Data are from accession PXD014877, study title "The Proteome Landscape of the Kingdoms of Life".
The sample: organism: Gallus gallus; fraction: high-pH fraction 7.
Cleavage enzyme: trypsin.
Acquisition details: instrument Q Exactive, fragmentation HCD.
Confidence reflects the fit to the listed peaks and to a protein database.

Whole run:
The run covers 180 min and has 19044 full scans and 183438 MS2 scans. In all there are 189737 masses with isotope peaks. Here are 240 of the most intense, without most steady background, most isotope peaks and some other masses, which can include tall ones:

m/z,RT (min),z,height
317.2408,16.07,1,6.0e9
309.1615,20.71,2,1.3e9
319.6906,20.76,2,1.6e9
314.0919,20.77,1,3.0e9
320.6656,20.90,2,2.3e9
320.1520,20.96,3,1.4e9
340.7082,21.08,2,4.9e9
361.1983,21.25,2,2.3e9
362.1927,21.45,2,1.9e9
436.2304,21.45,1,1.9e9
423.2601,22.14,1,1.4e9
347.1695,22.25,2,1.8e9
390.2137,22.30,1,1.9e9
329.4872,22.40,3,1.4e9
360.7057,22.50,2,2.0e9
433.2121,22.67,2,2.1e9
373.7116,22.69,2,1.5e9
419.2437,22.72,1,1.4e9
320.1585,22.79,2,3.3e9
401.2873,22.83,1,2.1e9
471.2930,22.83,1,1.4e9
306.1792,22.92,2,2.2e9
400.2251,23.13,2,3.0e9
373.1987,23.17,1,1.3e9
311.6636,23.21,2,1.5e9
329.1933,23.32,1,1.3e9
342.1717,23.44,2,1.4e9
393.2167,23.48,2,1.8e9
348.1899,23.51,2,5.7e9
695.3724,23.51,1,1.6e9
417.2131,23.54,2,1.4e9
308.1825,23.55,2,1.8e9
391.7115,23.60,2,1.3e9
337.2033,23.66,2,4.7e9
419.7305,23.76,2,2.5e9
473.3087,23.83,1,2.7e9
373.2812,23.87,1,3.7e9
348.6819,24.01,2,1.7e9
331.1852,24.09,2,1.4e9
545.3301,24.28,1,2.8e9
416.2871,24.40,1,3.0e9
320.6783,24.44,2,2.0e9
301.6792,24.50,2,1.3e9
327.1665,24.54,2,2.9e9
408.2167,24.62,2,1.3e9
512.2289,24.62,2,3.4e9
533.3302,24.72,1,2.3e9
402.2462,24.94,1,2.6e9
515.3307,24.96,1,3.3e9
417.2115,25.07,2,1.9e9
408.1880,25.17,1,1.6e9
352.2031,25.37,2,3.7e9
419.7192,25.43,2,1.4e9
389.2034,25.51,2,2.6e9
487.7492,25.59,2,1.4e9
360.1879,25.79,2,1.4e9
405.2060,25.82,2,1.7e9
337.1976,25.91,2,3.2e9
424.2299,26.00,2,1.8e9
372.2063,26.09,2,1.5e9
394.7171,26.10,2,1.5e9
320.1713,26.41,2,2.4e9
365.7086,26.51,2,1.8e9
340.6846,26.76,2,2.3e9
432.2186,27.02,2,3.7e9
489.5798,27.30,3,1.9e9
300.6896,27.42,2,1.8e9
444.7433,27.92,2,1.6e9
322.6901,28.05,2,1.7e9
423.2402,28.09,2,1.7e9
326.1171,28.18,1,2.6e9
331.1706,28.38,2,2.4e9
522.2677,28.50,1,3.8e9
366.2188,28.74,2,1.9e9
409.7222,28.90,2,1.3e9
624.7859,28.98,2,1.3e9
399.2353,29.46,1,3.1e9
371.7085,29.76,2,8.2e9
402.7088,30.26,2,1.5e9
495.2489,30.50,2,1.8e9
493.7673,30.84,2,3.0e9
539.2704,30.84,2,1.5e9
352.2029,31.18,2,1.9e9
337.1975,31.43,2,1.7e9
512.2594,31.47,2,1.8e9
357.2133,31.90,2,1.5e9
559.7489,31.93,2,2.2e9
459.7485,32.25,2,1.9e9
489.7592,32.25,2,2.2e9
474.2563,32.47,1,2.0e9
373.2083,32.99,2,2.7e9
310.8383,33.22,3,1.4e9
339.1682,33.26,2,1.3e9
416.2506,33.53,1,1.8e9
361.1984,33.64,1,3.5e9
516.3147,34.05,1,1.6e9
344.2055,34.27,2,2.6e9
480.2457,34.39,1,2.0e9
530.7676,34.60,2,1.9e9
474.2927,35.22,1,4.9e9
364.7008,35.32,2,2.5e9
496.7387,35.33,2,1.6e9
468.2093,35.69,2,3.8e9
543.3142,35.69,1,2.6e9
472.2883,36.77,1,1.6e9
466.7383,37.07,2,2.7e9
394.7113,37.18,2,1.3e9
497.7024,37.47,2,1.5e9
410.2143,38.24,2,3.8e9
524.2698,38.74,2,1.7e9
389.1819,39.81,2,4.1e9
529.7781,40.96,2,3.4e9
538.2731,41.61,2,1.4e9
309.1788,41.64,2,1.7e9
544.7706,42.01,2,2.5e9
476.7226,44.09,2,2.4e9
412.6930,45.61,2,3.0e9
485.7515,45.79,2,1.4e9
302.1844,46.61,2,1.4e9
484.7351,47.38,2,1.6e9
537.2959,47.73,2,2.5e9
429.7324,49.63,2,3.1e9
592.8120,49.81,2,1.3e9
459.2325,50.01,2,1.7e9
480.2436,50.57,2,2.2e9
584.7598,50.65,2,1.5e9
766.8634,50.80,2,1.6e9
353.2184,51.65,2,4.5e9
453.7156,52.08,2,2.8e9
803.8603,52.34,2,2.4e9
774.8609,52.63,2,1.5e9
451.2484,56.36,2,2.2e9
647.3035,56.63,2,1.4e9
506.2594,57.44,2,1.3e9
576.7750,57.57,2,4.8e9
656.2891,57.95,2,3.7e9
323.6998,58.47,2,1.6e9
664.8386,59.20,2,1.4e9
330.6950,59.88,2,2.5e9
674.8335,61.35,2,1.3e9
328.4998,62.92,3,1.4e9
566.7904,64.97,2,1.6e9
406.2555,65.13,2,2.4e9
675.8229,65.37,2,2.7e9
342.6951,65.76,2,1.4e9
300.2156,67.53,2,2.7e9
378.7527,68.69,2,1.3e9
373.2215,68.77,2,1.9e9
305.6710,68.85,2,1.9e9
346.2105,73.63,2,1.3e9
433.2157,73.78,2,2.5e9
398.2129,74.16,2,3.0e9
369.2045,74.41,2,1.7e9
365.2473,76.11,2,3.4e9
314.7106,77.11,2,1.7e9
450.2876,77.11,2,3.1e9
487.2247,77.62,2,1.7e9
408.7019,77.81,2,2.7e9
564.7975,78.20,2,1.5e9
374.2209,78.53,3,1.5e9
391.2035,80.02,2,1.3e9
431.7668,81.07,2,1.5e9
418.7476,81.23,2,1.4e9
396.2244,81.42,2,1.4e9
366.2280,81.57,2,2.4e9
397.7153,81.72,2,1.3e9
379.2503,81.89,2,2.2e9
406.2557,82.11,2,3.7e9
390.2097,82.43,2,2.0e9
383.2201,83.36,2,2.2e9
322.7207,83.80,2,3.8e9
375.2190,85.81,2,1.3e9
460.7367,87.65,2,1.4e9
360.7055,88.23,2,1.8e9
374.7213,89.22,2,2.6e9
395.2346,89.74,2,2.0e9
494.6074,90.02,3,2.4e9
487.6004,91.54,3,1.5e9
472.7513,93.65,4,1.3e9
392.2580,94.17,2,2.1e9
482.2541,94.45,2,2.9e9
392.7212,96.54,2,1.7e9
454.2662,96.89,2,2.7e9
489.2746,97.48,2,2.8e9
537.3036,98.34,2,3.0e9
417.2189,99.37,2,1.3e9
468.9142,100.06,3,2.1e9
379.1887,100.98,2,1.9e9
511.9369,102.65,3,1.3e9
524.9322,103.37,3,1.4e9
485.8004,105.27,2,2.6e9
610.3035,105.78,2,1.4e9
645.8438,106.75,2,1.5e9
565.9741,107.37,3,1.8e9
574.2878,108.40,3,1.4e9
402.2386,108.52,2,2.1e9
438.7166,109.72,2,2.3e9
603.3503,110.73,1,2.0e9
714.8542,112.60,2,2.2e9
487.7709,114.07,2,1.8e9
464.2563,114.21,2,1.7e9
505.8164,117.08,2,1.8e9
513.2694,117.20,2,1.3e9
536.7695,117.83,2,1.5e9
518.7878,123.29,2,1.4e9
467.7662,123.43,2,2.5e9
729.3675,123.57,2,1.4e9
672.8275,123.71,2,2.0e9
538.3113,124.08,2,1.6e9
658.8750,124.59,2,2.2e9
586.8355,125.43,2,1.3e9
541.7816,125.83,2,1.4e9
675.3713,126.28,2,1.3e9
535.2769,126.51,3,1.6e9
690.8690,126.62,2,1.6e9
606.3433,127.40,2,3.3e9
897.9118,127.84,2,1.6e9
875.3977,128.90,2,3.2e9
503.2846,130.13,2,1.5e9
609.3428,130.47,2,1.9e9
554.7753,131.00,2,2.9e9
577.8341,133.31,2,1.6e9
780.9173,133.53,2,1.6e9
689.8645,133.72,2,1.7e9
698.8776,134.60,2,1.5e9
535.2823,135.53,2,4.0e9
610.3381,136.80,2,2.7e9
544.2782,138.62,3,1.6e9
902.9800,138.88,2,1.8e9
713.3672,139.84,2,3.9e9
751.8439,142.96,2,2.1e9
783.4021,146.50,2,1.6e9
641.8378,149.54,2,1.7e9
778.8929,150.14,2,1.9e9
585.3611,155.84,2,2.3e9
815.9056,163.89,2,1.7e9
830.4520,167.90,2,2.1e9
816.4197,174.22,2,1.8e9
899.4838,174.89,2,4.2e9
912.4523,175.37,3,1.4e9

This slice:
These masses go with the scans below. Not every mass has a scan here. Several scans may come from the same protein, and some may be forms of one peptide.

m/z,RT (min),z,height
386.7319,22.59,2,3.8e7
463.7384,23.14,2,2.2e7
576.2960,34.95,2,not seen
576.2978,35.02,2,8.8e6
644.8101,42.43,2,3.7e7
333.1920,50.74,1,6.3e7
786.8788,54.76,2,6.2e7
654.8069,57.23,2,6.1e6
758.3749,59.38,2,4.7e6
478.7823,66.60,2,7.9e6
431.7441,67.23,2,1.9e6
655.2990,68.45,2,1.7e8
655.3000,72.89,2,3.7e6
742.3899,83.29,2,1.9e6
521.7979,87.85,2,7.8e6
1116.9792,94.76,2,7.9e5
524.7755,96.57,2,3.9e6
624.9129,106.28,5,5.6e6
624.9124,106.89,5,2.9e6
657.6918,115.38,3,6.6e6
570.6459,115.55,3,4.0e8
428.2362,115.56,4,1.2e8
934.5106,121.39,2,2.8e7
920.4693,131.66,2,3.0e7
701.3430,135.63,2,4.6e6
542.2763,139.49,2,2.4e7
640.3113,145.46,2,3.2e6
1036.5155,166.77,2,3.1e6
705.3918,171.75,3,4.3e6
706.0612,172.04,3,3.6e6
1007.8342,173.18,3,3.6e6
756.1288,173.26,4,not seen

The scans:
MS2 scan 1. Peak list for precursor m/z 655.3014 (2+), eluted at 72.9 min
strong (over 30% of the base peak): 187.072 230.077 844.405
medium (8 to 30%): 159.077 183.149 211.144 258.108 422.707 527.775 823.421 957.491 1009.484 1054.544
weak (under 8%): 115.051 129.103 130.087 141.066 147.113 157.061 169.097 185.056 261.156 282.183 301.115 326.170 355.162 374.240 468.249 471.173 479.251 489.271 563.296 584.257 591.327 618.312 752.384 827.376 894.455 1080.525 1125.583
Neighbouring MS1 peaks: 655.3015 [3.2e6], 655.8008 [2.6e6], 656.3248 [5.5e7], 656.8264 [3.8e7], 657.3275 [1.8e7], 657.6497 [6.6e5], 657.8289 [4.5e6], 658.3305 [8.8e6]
Candidates, best first:
1. DNAN(deam)AATEEFVK (very high)
From: Fructose-bisphosphate aldolase (ALDOC, A0A8V1AIR0)
Assigned peaks:
230.077 b2+
823.421 y7+
1009.484 y9+
258.108 int AN(deam)A
752.384 y6+
1080.525 y10+
147.113 y1+
894.455 y8+
129.103 y1-H2O+
301.115 b3+
130.087 y1-NH3+

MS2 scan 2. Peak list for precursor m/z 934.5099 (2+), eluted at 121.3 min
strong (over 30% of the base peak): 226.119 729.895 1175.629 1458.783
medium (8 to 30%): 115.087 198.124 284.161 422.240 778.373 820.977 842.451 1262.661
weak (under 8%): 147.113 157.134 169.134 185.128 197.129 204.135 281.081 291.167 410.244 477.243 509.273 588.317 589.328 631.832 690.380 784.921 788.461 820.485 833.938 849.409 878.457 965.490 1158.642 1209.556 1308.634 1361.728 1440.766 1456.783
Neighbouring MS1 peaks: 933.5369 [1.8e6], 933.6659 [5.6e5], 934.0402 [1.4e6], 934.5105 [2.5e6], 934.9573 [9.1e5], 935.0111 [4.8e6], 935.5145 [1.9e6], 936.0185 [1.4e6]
Candidates, best first:
1. ALPQPVSPLSSTTGQLSGK (very high)
From: Zinc finger protein 276 (ZNF276, F1NLX3)
Assigned peaks:
226.119 int PQ
1458.783 y15+
1175.629 y12+
729.895 y15++
842.451 y17++
1262.661 y13+
198.124 int PQ-CO
422.240 int PQPV
284.161 int PVS
833.938 y17-NH3++
509.273 int PQPVS
965.490 y10+
631.832 y13++
169.134 int PV-CO
291.167 y3+
197.129 int PV
588.317 y12++
410.244 b4+
1361.728 y14+
878.457 y9+
589.328 y6+
157.134 a2+
204.135 y2+
690.380 y7+
185.128 b2+
1440.766 y15-H2O+
784.921 y16-H2O++
147.113 y1+
Probable second peptide in the scan: SPAGTFVC(cam)SLAPYNQEK (2+, m/z 934.95): y6+ 778.373, y7+ 849.409, y10+ 1209.556, y11+ 1308.634

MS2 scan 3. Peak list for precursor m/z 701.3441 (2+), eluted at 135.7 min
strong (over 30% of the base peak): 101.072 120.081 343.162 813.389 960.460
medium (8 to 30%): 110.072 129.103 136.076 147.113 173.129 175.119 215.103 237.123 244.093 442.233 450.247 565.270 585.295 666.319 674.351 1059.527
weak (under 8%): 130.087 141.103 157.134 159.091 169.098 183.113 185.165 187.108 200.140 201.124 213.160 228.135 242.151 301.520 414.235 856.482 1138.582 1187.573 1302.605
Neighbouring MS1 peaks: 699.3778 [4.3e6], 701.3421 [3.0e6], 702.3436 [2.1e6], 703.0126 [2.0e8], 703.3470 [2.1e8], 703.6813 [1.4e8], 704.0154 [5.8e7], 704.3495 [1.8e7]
Candidates, best first:
1. VDQVFFTDFQR (very high)
From: Zinc finger protein 276 (ZNF276, F1NLX3)
Assigned peaks:
960.460 y7+
343.162 b3+
813.389 y6+
101.072 imm Q
120.081 imm F
1059.527 y8+
666.319 y5+
244.093 int DQ
450.247 y3+
175.119 y1+
215.103 b2+
565.270 y4+
442.233 b4+
585.295 y9-H2O++
414.235 a4+
200.140 int QV-CO
187.108 a2+
1302.605 y10+
228.135 int QV
1187.573 y9+

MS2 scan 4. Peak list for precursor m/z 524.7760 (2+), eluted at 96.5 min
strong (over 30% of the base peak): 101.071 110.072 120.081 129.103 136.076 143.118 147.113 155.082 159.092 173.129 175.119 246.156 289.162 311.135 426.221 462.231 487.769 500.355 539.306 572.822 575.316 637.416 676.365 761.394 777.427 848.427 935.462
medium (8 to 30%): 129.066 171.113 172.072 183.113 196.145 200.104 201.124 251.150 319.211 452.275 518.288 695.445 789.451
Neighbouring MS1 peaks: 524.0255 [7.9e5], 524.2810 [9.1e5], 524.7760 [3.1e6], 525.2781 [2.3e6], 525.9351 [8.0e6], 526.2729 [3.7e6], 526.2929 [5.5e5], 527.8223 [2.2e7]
Candidates, best first:
1. LSSWLTDAR (very high)
From: Ras-related protein Rab-14 (RAB14, Q5ZKU5)
Assigned peaks:
246.156 y2+
575.316 y5+
848.427 y7+
159.092 imm W
175.119 y1+
935.462 y8+
462.231 y4+
173.129 a2+
761.394 y6+
183.113 b2-H2O+
201.124 b2+

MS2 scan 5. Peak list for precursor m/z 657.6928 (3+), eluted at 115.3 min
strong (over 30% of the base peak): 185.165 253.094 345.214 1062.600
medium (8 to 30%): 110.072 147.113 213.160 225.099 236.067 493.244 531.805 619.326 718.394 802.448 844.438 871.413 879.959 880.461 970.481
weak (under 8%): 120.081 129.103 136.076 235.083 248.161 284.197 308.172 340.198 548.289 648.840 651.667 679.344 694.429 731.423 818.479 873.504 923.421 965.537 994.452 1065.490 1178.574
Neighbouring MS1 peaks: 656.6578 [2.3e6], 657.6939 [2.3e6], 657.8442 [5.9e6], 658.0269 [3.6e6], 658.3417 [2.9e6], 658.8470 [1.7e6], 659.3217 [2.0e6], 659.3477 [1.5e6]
Candidates, best first:
1. IVAPGK(cam)GILAADESVGSMAK (very low)
From: Fructose-bisphosphate aldolase (ALDOC, A0A8V1AIR0), if the peptide is right
Assigned peaks:
185.165 a2+
213.160 b2+
844.438 y17++
880.461 y18++ isotope
147.113 y1+
879.959 y18++
493.244 y5+
923.421 y9+
340.198 int PGK(cam)
679.344 y7+
1065.490 y11+
994.452 y10+
129.103 y1-H2O+
1178.574 y12+
284.197 b3+

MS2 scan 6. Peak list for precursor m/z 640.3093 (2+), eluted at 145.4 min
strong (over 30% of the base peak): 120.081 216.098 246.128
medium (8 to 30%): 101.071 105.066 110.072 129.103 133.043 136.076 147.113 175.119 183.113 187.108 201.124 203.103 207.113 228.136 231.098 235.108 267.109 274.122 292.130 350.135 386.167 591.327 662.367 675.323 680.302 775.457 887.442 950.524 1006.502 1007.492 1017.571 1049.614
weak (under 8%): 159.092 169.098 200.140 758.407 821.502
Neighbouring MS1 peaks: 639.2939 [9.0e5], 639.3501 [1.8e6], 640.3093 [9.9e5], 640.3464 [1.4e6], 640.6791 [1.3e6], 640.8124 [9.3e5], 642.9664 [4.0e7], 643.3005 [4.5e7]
Candidates, best first:
1. C(cam)IGGVIFFHET (low)
From: Fructose-bisphosphate aldolase (ALDOC, A0A8V1AIR0) (or a close relative), if the peptide is right
Assigned peaks:
246.128 a2+
120.081 imm F
110.072 imm H
1006.502 y9+
386.167 y3+
231.098 y2-H2O+
274.122 b2+
133.043 a1+
228.136 int IGG
680.302 y5+
267.109 int HE

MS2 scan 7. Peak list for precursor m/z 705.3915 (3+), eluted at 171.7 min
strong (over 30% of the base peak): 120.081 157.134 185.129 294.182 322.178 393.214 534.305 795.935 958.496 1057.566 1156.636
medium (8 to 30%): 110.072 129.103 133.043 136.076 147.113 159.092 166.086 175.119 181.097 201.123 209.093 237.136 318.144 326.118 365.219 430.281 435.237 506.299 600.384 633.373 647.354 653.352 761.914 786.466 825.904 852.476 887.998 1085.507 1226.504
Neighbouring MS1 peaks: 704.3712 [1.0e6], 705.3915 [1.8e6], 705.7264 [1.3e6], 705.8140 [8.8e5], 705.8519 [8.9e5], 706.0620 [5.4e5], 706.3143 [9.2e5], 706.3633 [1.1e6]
Candidates, best first:
1. EPIALPSLHVVGDADAVIAAR (very high)
From: Esterase OVCA2 (A0A8V1ANK8)
Assigned peaks:
795.935 y16++
393.214 b4-H2O+
1057.566 y11+
958.496 y10+
157.134 int IA-CO
185.129 int IA
1156.636 y12+
534.305 int PSLHV
322.178 b3-H2O+
435.237 int PSLH
110.072 imm H
647.354 y13++
887.998 y18++
852.476 y17++
600.384 y6+
633.373 int PSLHVV
209.093 b2-H2O+
175.119 y1+
506.299 b5-H2O+
430.281 y4+
237.136 int HV
201.123 int SL

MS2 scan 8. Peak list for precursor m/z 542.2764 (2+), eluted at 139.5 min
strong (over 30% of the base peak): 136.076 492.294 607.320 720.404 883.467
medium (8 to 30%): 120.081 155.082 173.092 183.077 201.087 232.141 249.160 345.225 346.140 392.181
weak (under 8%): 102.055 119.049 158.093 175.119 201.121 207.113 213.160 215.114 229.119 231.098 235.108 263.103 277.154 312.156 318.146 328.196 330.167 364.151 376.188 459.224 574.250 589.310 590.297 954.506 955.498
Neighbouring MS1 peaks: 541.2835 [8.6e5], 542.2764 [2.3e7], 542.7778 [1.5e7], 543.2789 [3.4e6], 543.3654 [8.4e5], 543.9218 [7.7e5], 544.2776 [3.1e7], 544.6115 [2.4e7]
Candidates, best first:
1. EAYLDFLGR (very high)
From: Esterase OVCA2 (A0A8V1ANK8)
Assigned peaks:
136.076 imm Y
607.320 y5+
720.404 y6+
492.294 y4+
883.467 y7+
173.092 a2+
201.087 b2+
249.160 int YL-CO
232.141 y2+
345.225 y3+
183.077 b2-H2O+
346.140 b3-H2O+
120.081 imm F
392.181 int YLD
175.119 y1+
364.151 b3+
102.055 a1+
277.154 int YL
954.506 y8+
235.108 int AY
376.188 int LDF
229.119 int LD
207.113 int AY-CO
328.196 y3-NH3+
459.224 b4-H2O+
263.103 int DF
589.310 y5-H2O+
574.250 b5-H2O+
215.114 y2-NH3+
158.093 y1-NH3+
590.297 y5-NH3+

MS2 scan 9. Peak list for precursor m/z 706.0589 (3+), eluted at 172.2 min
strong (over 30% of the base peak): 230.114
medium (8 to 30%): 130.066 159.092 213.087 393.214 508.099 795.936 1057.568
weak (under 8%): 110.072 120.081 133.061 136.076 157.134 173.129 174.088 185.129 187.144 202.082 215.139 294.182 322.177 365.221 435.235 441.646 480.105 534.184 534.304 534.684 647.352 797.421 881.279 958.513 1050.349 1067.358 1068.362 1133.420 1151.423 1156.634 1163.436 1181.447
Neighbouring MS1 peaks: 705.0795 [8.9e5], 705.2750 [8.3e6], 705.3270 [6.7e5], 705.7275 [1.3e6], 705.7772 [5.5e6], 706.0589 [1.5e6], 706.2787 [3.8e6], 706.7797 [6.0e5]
Candidates, best first:
1. EPIALPSLHVVGDADAVIAAR at M+2 (high)
From: Esterase OVCA2 (A0A8V1ANK8)
Assigned peaks:
795.936 y16++
393.214 b4-H2O+
1057.568 y11+
322.177 b3-H2O+
1156.634 y12+
110.072 imm H
647.352 y13++

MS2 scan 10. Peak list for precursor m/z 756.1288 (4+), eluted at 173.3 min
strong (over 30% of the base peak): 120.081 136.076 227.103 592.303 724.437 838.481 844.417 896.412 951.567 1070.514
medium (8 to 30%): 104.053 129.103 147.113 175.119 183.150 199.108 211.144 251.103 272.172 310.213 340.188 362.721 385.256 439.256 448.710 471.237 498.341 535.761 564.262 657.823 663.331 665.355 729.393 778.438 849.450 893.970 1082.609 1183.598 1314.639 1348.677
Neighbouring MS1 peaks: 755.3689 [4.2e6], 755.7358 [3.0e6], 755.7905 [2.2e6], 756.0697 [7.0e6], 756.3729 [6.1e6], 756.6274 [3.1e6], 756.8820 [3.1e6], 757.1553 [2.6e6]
Candidates, best first:
1. YASIC(cam)QQN(deam)GLVPIVEPEILPDGDHDLK (very low)
2. YASIC(cam)QQNGIVPIVEPEILPDGDHDLK at M+1 (very low)
From: Fructose-bisphosphate aldolase (ALDOC, A0A8V1AIR0) (or a close relative), if the peptide is right
Assigned peaks (top candidate):
896.412 y8+
136.076 imm Y
1348.677 y12+
129.103 y1-H2O+
448.710 y8++
893.970 y16++
147.113 y1+

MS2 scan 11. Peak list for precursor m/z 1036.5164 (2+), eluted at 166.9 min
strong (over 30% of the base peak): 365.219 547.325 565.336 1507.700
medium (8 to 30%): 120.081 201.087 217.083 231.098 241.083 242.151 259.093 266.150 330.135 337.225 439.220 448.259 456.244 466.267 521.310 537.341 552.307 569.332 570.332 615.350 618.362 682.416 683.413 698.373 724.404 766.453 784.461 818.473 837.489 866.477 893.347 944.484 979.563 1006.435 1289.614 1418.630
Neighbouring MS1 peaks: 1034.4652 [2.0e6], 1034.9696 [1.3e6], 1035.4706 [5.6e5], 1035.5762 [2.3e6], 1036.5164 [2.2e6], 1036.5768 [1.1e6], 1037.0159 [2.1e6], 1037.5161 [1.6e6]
Candidates, best first:
1. TVPPAVPGVTFLSGGQSEEEA (high)
From: Fructose-bisphosphate aldolase (ALDOC, A0A8V1AIR0) (or a close relative)
Assigned peaks:
365.219 int VPPA
565.336 b6+
1507.700 y15+
547.325 b6-H2O+
266.150 int PPA
201.087 y2-H2O+
466.267 b5+
448.259 b5-H2O+
893.347 y9+
537.341 a6+
615.350 int PGVTFL
330.135 y3-H2O+
1006.435 y10+
521.310 int PAVPGV
818.473 b9+
120.081 imm F

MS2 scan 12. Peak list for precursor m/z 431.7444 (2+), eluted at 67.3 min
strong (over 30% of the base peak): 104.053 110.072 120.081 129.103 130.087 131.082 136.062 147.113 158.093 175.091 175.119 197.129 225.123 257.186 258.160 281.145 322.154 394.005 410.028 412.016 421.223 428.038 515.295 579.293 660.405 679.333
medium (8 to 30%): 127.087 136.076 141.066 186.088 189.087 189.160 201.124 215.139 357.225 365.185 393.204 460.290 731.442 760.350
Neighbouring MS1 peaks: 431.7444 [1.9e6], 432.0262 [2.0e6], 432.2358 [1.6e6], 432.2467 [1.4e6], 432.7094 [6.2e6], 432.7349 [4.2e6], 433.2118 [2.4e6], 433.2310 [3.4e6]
Candidates, best first:
1. MATVTALR (high)
2. MATIASLR (very low)
The evidence is split between these peptides.
From: Fructose-bisphosphate aldolase (ALDOC, A0A8V1AIR0) (or a close relative)
Assigned peaks (top candidate):
175.119 y1+
660.405 y6+
175.091 a2+
158.093 y1-NH3+
104.053 imm M
460.290 y4+
357.225 y7-H2O++
731.442 y7+

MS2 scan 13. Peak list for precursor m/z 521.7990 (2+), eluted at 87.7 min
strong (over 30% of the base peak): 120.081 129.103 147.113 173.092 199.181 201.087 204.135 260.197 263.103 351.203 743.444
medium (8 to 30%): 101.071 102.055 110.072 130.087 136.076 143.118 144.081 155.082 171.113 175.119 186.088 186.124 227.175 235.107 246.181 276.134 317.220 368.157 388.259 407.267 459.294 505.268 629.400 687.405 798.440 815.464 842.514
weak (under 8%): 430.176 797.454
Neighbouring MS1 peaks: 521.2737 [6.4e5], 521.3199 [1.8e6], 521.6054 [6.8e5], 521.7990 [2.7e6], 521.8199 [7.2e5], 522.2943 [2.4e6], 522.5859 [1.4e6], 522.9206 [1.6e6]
Candidates, best first:
1. AEVNGLAALGK (very high)
From: Fructose-bisphosphate aldolase (ALDOC, A0A8V1AIR0)
Assigned peaks:
147.113 y1+
201.087 b2+
204.135 y2+
129.103 y1-H2O+
173.092 a2+
743.444 y8+
130.087 y1-NH3+
842.514 y9+
629.400 y7+
459.294 y5+
186.124 y2-H2O+
102.055 imm E
388.259 y4+
317.220 y3+

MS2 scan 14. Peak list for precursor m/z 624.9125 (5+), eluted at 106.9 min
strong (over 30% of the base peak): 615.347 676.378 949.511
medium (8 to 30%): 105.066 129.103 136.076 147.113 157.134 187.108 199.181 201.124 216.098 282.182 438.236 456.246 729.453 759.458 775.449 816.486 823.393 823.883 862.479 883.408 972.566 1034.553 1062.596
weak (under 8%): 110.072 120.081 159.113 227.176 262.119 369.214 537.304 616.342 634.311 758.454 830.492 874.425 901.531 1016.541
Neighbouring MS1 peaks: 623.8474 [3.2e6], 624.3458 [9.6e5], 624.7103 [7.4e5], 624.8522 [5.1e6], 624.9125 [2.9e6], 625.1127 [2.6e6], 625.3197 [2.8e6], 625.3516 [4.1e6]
Candidates, best first:
1. ALSDHHVYLEGTLLKPN(deam)M(ox)VTPGHSC(cam)PTK at M+1 (very low)
2. TVVFPPTEPGKTSENYLELENC(cam)GPTNVK (very low)
From: Fructose-bisphosphate aldolase (ALDOC, A0A8V1AIR0), if the peptide is right
Assigned peaks (top candidate):
136.076 imm Y
157.134 a2+
883.408 y8+
129.103 y1-H2O+
147.113 y1+
110.072 imm H

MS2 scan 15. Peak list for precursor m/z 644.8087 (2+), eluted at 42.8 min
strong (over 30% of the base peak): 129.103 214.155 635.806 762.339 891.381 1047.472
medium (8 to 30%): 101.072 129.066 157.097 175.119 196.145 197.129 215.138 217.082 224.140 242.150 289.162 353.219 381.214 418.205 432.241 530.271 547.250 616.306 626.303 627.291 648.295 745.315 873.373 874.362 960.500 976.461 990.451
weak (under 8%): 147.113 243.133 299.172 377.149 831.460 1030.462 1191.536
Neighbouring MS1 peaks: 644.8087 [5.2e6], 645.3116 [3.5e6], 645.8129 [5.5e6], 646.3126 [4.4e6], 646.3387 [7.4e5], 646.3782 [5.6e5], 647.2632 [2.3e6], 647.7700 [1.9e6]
Candidates, best first:
1. QIGVENTEENR (very high)
From: Fructose-bisphosphate aldolase (ALDOC, A0A8V1AIR0)
Assigned peaks:
1047.472 y9+
635.806 prec-H2O++
891.381 y7+
214.155 a2+
129.103 int GV-CO
762.339 y6+
648.295 y5+
175.119 y1+
874.362 y7-NH3+
242.150 b2+
289.162 y2+
990.451 y8+
873.373 y7-H2O+
547.250 y4+
101.072 a1+
418.205 y3+
224.140 b2-H2O+
381.214 b4-NH3+
157.097 int GV
745.315 y6-NH3+
299.172 b3+

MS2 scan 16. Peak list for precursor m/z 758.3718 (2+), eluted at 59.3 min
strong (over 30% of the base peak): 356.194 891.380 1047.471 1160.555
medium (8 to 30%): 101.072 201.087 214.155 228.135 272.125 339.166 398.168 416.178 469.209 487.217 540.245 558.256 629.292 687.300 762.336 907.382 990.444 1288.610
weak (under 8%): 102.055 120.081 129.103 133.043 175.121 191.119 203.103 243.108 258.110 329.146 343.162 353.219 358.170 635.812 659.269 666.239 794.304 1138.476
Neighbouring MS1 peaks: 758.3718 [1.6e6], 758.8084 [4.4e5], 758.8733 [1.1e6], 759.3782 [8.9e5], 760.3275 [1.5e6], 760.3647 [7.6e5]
Against scan 15, this peptide measures about 227.13 Da heavier. Recurring here: scan 15's y1+, y6+, y7+, y8+ and y9+.
Candidates, best first:
1. LNQIGVENTEENR (very high)
From: Fructose-bisphosphate aldolase (ALDOC, A0A8V1AIR0)
Assigned peaks:
1047.471 y9+
356.194 b3+
891.380 y7+
1160.555 y10+
101.072 imm Q
487.217 y8-NH3++
762.336 y6+
228.135 b2+
339.166 b3-NH3+
990.444 y8+
1288.610 y11+
243.108 int NQ
343.162 int VEN
175.121 y1+
102.055 imm E
635.812 y11-H2O++

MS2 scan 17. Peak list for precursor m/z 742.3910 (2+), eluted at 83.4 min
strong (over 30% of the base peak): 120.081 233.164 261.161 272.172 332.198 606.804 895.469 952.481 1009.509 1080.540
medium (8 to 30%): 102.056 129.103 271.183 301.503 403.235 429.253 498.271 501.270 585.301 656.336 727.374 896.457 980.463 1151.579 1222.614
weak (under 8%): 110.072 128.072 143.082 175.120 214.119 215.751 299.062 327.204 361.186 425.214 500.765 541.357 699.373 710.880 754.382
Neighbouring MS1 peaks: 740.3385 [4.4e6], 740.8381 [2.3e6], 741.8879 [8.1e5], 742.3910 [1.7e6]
Candidates, best first:
1. FLAAAGGPAAASPEPR at M+1 (very high)
From: Zinc finger protein 276 (ZNF276, F1NLX3)
Assigned peaks:
1009.509 y11+
1080.540 y12+
895.469 y9+
261.161 b2+
332.198 b3+
233.164 a2+
952.481 y10+
272.172 y2+
120.081 imm F
1222.614 y14+
656.336 y6+
1151.579 y13+
585.301 y5+
403.235 b4+
727.374 y7+
102.056 imm E
498.271 y4+
214.119 int AAA
175.120 y1+
327.204 int LAAA
143.082 int AA

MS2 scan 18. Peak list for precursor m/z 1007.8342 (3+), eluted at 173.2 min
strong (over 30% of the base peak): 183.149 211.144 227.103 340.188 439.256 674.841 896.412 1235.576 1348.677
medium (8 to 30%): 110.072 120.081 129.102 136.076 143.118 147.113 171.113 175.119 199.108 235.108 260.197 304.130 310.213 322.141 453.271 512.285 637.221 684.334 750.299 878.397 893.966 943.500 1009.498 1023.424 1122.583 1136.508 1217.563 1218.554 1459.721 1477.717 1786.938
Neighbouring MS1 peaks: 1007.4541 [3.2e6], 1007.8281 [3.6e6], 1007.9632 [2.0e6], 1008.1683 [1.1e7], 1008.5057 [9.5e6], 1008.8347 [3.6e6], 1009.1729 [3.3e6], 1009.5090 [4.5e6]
Candidates, best first:
1. YASIC(cam)QQN(deam)GIVPIVEPEILPDGDHDLK (high)
2. YASIC(cam)QQN(deam)GLVPIVEPEILPDGDHDLK (very low)
I/L variants: identical fragment masses.
From: Fructose-bisphosphate aldolase (ALDOC, A0A8V1AIR0) (or a close relative)
Assigned peaks (top candidate):
896.412 y8+
1348.677 y12+
439.256 int PIVE
211.144 int PI
183.149 int PI-CO
227.103 int EP
340.188 int PEI
1235.576 b11+
674.841 y12++
310.213 int IVP
1009.498 y9+
136.076 imm Y
684.334 y6+
1136.508 b10+
512.285 y4+
143.118 int GI-CO
1122.583 y10+
1477.717 y13+
453.271 int PEIL
893.966 y16++
943.500 y17++
171.113 int GI
304.130 b3-H2O+
110.072 imm H
199.108 int EP-CO
147.113 y1+
322.141 b3+
1218.554 b11-NH3+
1023.424 b9+
1786.938 y16+
1217.563 b11-H2O+
878.397 y8-H2O+
235.108 b2+
260.197 y2+
129.102 y1-H2O+
1459.721 y13-H2O+
637.221 int PDGDHD

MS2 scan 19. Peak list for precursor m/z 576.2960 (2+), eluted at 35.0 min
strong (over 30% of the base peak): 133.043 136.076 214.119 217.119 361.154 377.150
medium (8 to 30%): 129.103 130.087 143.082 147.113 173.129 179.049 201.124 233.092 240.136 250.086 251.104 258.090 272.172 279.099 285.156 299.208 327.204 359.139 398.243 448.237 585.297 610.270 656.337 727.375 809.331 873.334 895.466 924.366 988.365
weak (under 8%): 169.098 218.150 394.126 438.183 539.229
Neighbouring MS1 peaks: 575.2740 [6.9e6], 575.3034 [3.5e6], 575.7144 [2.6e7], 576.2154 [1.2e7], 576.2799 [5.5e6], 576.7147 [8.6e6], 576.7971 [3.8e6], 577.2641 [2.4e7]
Candidates, best first:
1. AAGGPAAASPEPR (high)
From: Zinc finger protein 276 (ZNF276, F1NLX3)
Assigned peaks:
656.337 y6+
727.375 y7+
585.297 y5+
272.172 y2+
143.082 b2+
895.466 y9+
448.237 y9++

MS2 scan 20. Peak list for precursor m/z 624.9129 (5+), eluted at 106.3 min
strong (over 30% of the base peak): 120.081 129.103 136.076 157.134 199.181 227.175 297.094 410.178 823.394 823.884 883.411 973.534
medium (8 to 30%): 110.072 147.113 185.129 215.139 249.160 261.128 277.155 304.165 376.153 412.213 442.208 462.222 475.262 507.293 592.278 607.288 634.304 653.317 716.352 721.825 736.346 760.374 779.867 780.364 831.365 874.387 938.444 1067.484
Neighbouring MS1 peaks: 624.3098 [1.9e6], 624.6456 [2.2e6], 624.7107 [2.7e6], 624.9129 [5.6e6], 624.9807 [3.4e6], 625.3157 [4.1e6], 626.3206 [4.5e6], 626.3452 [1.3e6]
Candidates, best first:
1. ALSDHHVYLEGTLLKPN(deam)M(ox)VTPGHSC(cam)PTK at M+1 (high)
From: Fructose-bisphosphate aldolase (ALDOC, A0A8V1AIR0)
Assigned peaks:
157.134 a2+
883.411 y8+
129.103 y1-H2O+
136.076 imm Y
721.825 y13++
185.129 b2+
442.208 y8++
147.113 y1+
462.222 b8++
110.072 imm H
592.278 y5+
760.374 b7+
653.317 b12-H2O++

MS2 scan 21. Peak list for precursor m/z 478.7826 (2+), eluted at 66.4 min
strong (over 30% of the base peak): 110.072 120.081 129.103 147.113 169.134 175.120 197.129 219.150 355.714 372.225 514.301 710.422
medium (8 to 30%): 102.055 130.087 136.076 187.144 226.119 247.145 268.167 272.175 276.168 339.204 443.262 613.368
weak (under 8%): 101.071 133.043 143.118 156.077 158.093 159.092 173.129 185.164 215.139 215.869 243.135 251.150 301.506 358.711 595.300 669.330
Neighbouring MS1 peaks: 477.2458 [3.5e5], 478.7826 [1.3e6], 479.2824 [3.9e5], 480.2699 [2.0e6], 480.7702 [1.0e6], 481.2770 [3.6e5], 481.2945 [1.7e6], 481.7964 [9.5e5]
Candidates, best first:
1. FVPVAAPQK (very high)
From: Esterase OVCA2 (A0A8V1ANK8)
Assigned peaks:
120.081 imm F
355.714 y7++
219.150 a2+
372.225 y3+
514.301 b5+
710.422 y7+
169.134 int VP-CO
147.113 y1+
129.103 y1-H2O+
197.129 int VP
613.368 y6+
130.087 y1-NH3+
226.119 int PQ
443.262 b4+
339.204 int PVAA
268.167 int PVA
247.145 b2+
101.071 imm Q

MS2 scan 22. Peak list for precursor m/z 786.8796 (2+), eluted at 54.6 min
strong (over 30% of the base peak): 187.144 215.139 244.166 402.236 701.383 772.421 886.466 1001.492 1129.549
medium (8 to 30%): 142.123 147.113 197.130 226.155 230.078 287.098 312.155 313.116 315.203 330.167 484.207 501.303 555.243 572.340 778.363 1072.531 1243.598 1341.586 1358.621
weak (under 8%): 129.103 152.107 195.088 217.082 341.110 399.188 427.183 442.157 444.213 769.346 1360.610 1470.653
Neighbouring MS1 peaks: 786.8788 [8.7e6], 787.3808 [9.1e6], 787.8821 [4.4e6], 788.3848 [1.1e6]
Candidates, best first:
1. LTDNGADNAEAVSAPK (very high)
From: Zinc finger protein 276 (ZNF276, F1NLX3)
Assigned peaks:
244.166 y2+
1001.492 y10+
402.236 y4+
187.144 a2+
1129.549 y12+
215.139 b2+
886.466 y9+
701.383 y7+
772.421 y8+
572.340 y6+
1072.531 y11+
1358.621 y14+
315.203 y3+
501.303 y5+
1243.598 y13+
484.207 b5-NH3+
312.155 b3-H2O+
230.078 int DN
778.363 prec-NH3++
287.098 int DNG
226.155 y2-H2O+
197.130 b2-H2O+
147.113 y1+
330.167 b3+
555.243 b6-NH3+
1341.586 y14-NH3+
427.183 b4-NH3+
129.103 y1-H2O+
217.082 int TD
444.213 b4+

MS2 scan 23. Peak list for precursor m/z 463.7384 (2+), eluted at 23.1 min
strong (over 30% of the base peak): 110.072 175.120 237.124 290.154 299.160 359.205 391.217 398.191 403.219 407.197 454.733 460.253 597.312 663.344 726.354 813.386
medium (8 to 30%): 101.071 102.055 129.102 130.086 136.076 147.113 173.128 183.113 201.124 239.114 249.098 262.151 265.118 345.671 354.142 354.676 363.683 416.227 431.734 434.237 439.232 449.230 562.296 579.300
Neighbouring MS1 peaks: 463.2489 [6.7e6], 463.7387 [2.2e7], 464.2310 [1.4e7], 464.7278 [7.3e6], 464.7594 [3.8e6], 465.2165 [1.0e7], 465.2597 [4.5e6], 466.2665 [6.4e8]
Candidates, best first:
1. ISEHTPSR (very high)
From: a variant or close relative of Fructose-bisphosphate aldolase (ALDOC, A0A8V1AIR0)
Assigned peaks:
407.197 y7++
460.253 y4+
359.205 y3+
813.386 y7+
299.160 y5++
597.312 y5+
290.154 y5-H2O++
110.072 imm H
398.191 y7-H2O++
175.120 y1+
454.733 prec-H2O++
726.354 y6+
354.676 y6-H2O++
201.124 b2+
173.128 a2+
354.142 int SEH
239.114 int HT
363.683 y6++
102.055 imm E
579.300 y5-H2O+
183.113 b2-H2O+
262.151 y2+

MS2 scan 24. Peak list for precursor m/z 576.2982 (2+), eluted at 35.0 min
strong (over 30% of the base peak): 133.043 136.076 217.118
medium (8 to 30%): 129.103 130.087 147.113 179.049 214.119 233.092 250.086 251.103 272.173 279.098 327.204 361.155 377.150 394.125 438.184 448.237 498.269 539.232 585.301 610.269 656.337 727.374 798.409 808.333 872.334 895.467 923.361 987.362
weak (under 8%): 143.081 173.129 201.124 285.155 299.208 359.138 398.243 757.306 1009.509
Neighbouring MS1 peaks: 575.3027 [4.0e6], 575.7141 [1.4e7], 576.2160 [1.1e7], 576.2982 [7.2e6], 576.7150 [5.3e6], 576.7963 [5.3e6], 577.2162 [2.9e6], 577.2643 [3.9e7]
The same precursor as scan 19 and at about the same time. The peaks in common include that scan's b2+, y2+, y5+, y6+, y7+, y9+ and y9++.
Candidates, best first:
1. AAGGPAAASPEPR (high)
From: Zinc finger protein 276 (ZNF276, F1NLX3)
Assigned peaks:
656.337 y6+
727.374 y7+
214.119 int AAA
585.301 y5+
272.173 y2+
895.467 y9+
448.237 y9++
798.409 y8+
498.269 y4+
1009.509 y11+
143.081 b2+

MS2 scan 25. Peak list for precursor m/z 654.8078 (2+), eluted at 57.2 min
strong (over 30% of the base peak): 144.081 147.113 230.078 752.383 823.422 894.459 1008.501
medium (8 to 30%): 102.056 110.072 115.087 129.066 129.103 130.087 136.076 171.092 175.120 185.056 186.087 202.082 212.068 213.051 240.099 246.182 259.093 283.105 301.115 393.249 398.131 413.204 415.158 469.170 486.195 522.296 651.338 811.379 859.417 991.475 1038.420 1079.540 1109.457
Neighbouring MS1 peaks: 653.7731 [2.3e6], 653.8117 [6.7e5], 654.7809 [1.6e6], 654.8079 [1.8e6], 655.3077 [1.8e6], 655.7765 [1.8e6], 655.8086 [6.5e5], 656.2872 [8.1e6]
Compared with scan 1, the neutral mass is about 0.99 Da lighter. Shared peaks include that scan's b2+, b3+, y1+, y6+, y7+ and y8+. Shifted by that mass: that scan's y9+ to 1008.501, y10+ to 1079.540.
Candidates, best first:
1. DNANAATEEFVK (very high)
From: Fructose-bisphosphate aldolase (ALDOC, A0A8V1AIR0)
Assigned peaks:
230.078 b2+
752.383 y6+
823.422 y7+
894.459 y8+
147.113 y1+
1008.501 y9+
301.115 b3+
393.249 y3+
651.338 y5+
486.195 b5+
186.087 int NA
246.182 y2+
130.087 y1-NH3+
398.131 b4-NH3+
129.103 y1-H2O+
1079.540 y10+
212.068 b2-H2O+
202.082 a2+
102.056 imm E
522.296 y4+
469.170 b5-NH3+
213.051 b2-NH3+
991.475 y9-NH3+
415.158 b4+
283.105 b3-H2O+
259.093 int EE

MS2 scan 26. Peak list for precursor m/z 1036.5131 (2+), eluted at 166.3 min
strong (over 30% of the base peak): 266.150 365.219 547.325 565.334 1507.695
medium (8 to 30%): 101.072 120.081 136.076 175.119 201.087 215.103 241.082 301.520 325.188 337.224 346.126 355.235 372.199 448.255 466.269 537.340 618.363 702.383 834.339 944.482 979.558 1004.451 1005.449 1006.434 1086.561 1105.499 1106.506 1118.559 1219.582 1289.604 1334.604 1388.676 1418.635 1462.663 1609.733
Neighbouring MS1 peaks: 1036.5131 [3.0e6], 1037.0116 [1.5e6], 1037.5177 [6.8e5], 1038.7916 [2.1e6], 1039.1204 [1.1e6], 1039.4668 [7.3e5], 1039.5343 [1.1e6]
The same precursor as scan 11. The peaks in common include that scan's b5+, b6+, y10+ and y15+.
Candidates, best first:
1. TVPPAVPGVTFLSGGQSEEEA (low)
From: Fructose-bisphosphate aldolase (ALDOC, A0A8V1AIR0) (or a close relative), if the peptide is right
Assigned peaks:
365.219 int VPPA
565.334 b6+
1507.695 y15+
266.150 int PPA
547.325 b6-H2O+
466.269 b5+
201.087 y2-H2O+
1006.434 y10+
101.072 imm Q
537.340 a6+
448.255 b5-H2O+
346.126 int SEE
120.081 imm F
325.188 int AVPG

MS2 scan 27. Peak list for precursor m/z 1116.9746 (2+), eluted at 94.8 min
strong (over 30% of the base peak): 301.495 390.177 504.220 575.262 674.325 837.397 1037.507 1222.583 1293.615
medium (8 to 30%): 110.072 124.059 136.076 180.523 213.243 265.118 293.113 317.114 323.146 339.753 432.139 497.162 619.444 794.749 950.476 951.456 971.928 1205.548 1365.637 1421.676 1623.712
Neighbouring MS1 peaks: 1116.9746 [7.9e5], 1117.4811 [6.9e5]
Candidates, best first:
1. YEGSGDDSGAAGQSLYVANHAY at M+1 (very high)
From: Fructose-bisphosphate aldolase (ALDOC, A0A8V1AIR0)
Assigned peaks:
575.262 y5+
1222.583 y11+
674.325 y6+
1293.615 y12+
1037.507 y9+
390.177 y3+
504.220 y4+
837.397 y7+
110.072 imm H
293.113 b2+
265.118 a2+
323.146 int ANH
1623.712 y16+
136.076 imm Y
950.476 y8+
1205.548 y11-NH3+
1421.676 y14+

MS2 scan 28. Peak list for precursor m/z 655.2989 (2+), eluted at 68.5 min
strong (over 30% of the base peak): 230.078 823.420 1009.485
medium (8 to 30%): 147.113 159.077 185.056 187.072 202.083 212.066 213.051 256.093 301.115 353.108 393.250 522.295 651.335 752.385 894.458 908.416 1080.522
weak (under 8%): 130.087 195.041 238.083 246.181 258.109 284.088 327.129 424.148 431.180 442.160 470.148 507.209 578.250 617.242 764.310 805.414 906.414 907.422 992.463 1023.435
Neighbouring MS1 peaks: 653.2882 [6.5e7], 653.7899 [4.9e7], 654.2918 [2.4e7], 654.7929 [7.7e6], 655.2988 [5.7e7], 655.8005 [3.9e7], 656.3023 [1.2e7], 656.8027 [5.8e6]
Same precursor as scan 1, but 4 min earlier. Shared peaks include scan 1's b2+, b3+, y1+, y6+, y7+, y8+, y9+ and y10+.
Candidates, best first:
1. DNAN(deam)AATEEFVK (very high)
From: Fructose-bisphosphate aldolase (ALDOC, A0A8V1AIR0)
Assigned peaks:
230.078 b2+
823.420 y7+
1009.485 y9+
752.385 y6+
1080.522 y10+
894.458 y8+
301.115 b3+
202.083 a2+
212.066 b2-H2O+
393.250 y3+
213.051 b2-NH3+
522.295 y4+
651.335 y5+
187.072 int AN(deam)
147.113 y1+
159.077 int AN(deam)-CO
246.181 y2+
284.088 b3-NH3+
470.148 b5-NH3+
258.109 int AN(deam)A
805.414 y7-H2O+
507.209 int TEEF
431.180 int ATEE
130.087 y1-NH3+
992.463 y9-NH3+

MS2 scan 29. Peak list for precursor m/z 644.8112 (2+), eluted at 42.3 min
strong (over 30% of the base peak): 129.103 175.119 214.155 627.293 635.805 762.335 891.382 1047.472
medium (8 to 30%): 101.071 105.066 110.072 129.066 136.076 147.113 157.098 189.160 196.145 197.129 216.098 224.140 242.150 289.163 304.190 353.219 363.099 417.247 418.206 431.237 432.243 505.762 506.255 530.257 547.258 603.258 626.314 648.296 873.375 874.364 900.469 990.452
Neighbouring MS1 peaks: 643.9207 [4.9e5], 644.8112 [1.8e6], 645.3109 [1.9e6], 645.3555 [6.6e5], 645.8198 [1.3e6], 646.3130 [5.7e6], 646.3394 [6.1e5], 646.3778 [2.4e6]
The same precursor as scan 15. Shared peaks include scan 15's y1+, y2+, y3+, y5+, y6+, y7+, y8+ and y9+.
Candidates, best first:
1. QIGVENTEENR (very high)
From: Fructose-bisphosphate aldolase (ALDOC, A0A8V1AIR0)
Assigned peaks:
1047.472 y9+
635.805 prec-H2O++
129.103 int GV-CO
214.155 a2+
891.382 y7+
175.119 y1+
762.335 y6+
648.296 y5+
101.071 a1+
242.150 b2+
289.163 y2+
157.098 int GV
990.452 y8+
224.140 b2-H2O+
873.375 y7-H2O+
216.098 int NT
418.206 y3+

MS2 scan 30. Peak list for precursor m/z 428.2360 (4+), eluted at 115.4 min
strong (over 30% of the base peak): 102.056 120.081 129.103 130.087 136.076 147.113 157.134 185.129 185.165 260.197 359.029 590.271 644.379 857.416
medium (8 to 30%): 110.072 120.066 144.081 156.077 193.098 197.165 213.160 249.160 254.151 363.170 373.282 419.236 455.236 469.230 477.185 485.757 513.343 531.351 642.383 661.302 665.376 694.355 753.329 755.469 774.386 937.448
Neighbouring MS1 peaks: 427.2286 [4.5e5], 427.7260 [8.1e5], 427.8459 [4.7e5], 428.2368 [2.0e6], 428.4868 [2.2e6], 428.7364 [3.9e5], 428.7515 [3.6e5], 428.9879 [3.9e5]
Candidates, best first:
1. ALSDHHIYLEGTLLK (very high)
From: a variant or close relative of Fructose-bisphosphate aldolase (ALDOC, A0A8V1AIR0)
Assigned peaks:
136.076 imm Y
157.134 a2+
185.129 b2+
147.113 y1+
260.197 y2+
129.103 y1-H2O+
130.087 y1-NH3+
102.056 imm E
469.230 b8++
661.302 b6+
373.282 y3+
642.383 y6-H2O+
531.351 y5+
477.185 int SDHH
774.386 b7+
110.072 imm H
937.448 b8+
254.151 b3-H2O+
513.343 y5-H2O+
755.469 y7-H2O+

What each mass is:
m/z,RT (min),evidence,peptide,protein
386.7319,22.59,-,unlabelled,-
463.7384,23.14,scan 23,ISEHTPSR,a variant or close relative of ALDOC
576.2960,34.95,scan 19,AAGGPAAASPEPR,ZNF276
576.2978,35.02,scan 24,AAGGPAAASPEPR,ZNF276
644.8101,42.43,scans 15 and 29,QIGVENTEENR,ALDOC
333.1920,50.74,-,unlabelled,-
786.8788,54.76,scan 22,LTDNGADNAEAVSAPK,ZNF276
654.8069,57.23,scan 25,DNANAATEEFVK,ALDOC
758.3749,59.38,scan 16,LNQIGVENTEENR,ALDOC
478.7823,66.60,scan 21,FVPVAAPQK,Esterase OVCA2 (A0A8V1ANK8)
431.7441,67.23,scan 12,MATVTALR,ALDOC (or a close relative)
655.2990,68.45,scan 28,DNAN(deam)AATEEFVK,ALDOC
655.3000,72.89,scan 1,DNAN(deam)AATEEFVK,ALDOC
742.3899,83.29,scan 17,FLAAAGGPAAASPEPR at M+1,ZNF276
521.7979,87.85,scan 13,AEVNGLAALGK,ALDOC
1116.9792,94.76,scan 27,YEGSGDDSGAAGQSLYVANHAY at M+1,ALDOC
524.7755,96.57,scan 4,LSSWLTDAR,RAB14
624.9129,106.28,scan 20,ALSDHHVYLEGTLLKPN(deam)M(ox)VTPGHSC(cam)PTK at M+1,ALDOC
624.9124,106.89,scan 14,ALSDHHVYLEGTLLKPN(deam)M(ox)VTPGHSC(cam)PTK at M+1 (only a guess),"ALDOC, if the peptide is right"
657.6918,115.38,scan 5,IVAPGK(cam)GILAADESVGSMAK (only a guess),"ALDOC, if the peptide is right"
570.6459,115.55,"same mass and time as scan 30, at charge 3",ALSDHHIYLEGTLLK,a variant or close relative of ALDOC
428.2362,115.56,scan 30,ALSDHHIYLEGTLLK,a variant or close relative of ALDOC
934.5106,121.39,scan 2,ALPQPVSPLSSTTGQLSGK,ZNF276
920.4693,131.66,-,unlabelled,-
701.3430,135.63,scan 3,VDQVFFTDFQR,ZNF276
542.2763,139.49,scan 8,EAYLDFLGR,Esterase OVCA2 (A0A8V1ANK8)
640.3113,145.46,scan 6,C(cam)IGGVIFFHET (uncertain),"ALDOC (or a close relative), if the peptide is right"
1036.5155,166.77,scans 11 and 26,TVPPAVPGVTFLSGGQSEEEA,ALDOC (or a close relative)
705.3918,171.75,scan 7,EPIALPSLHVVGDADAVIAAR,Esterase OVCA2 (A0A8V1ANK8)
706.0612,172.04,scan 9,EPIALPSLHVVGDADAVIAAR at M+2,Esterase OVCA2 (A0A8V1ANK8)
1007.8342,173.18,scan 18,YASIC(cam)QQN(deam)GIVPIVEPEILPDGDHDLK,ALDOC (or a close relative)
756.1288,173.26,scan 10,YASIC(cam)QQN(deam)GLVPIVEPEILPDGDHDLK (only a guess),"ALDOC (or a close relative), if the peptide is right"

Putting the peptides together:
- Scans 1, 11, 12, 13, 15, 16, 18, 20, 23, 25, 27, 28, 29 and 30: 11 peptides of Fructose-bisphosphate aldolase (ALDOC, A0A8V1AIR0) or of its close relatives. Scans 5, 6, 10, 14 and 26 may belong here too.
- Scans 2, 3, 17, 19, 22 and 24: 5 peptides of Zinc finger protein 276 (ZNF276, F1NLX3). These scans cover residues 9-24, 107-117, 271-286 and 337-355 of its 632 residues.
- Scans 7, 8, 9 and 21: 3 peptides of Esterase OVCA2 (A0A8V1ANK8). These scans cover residues 151-171 and 193-210 of its 226 residues.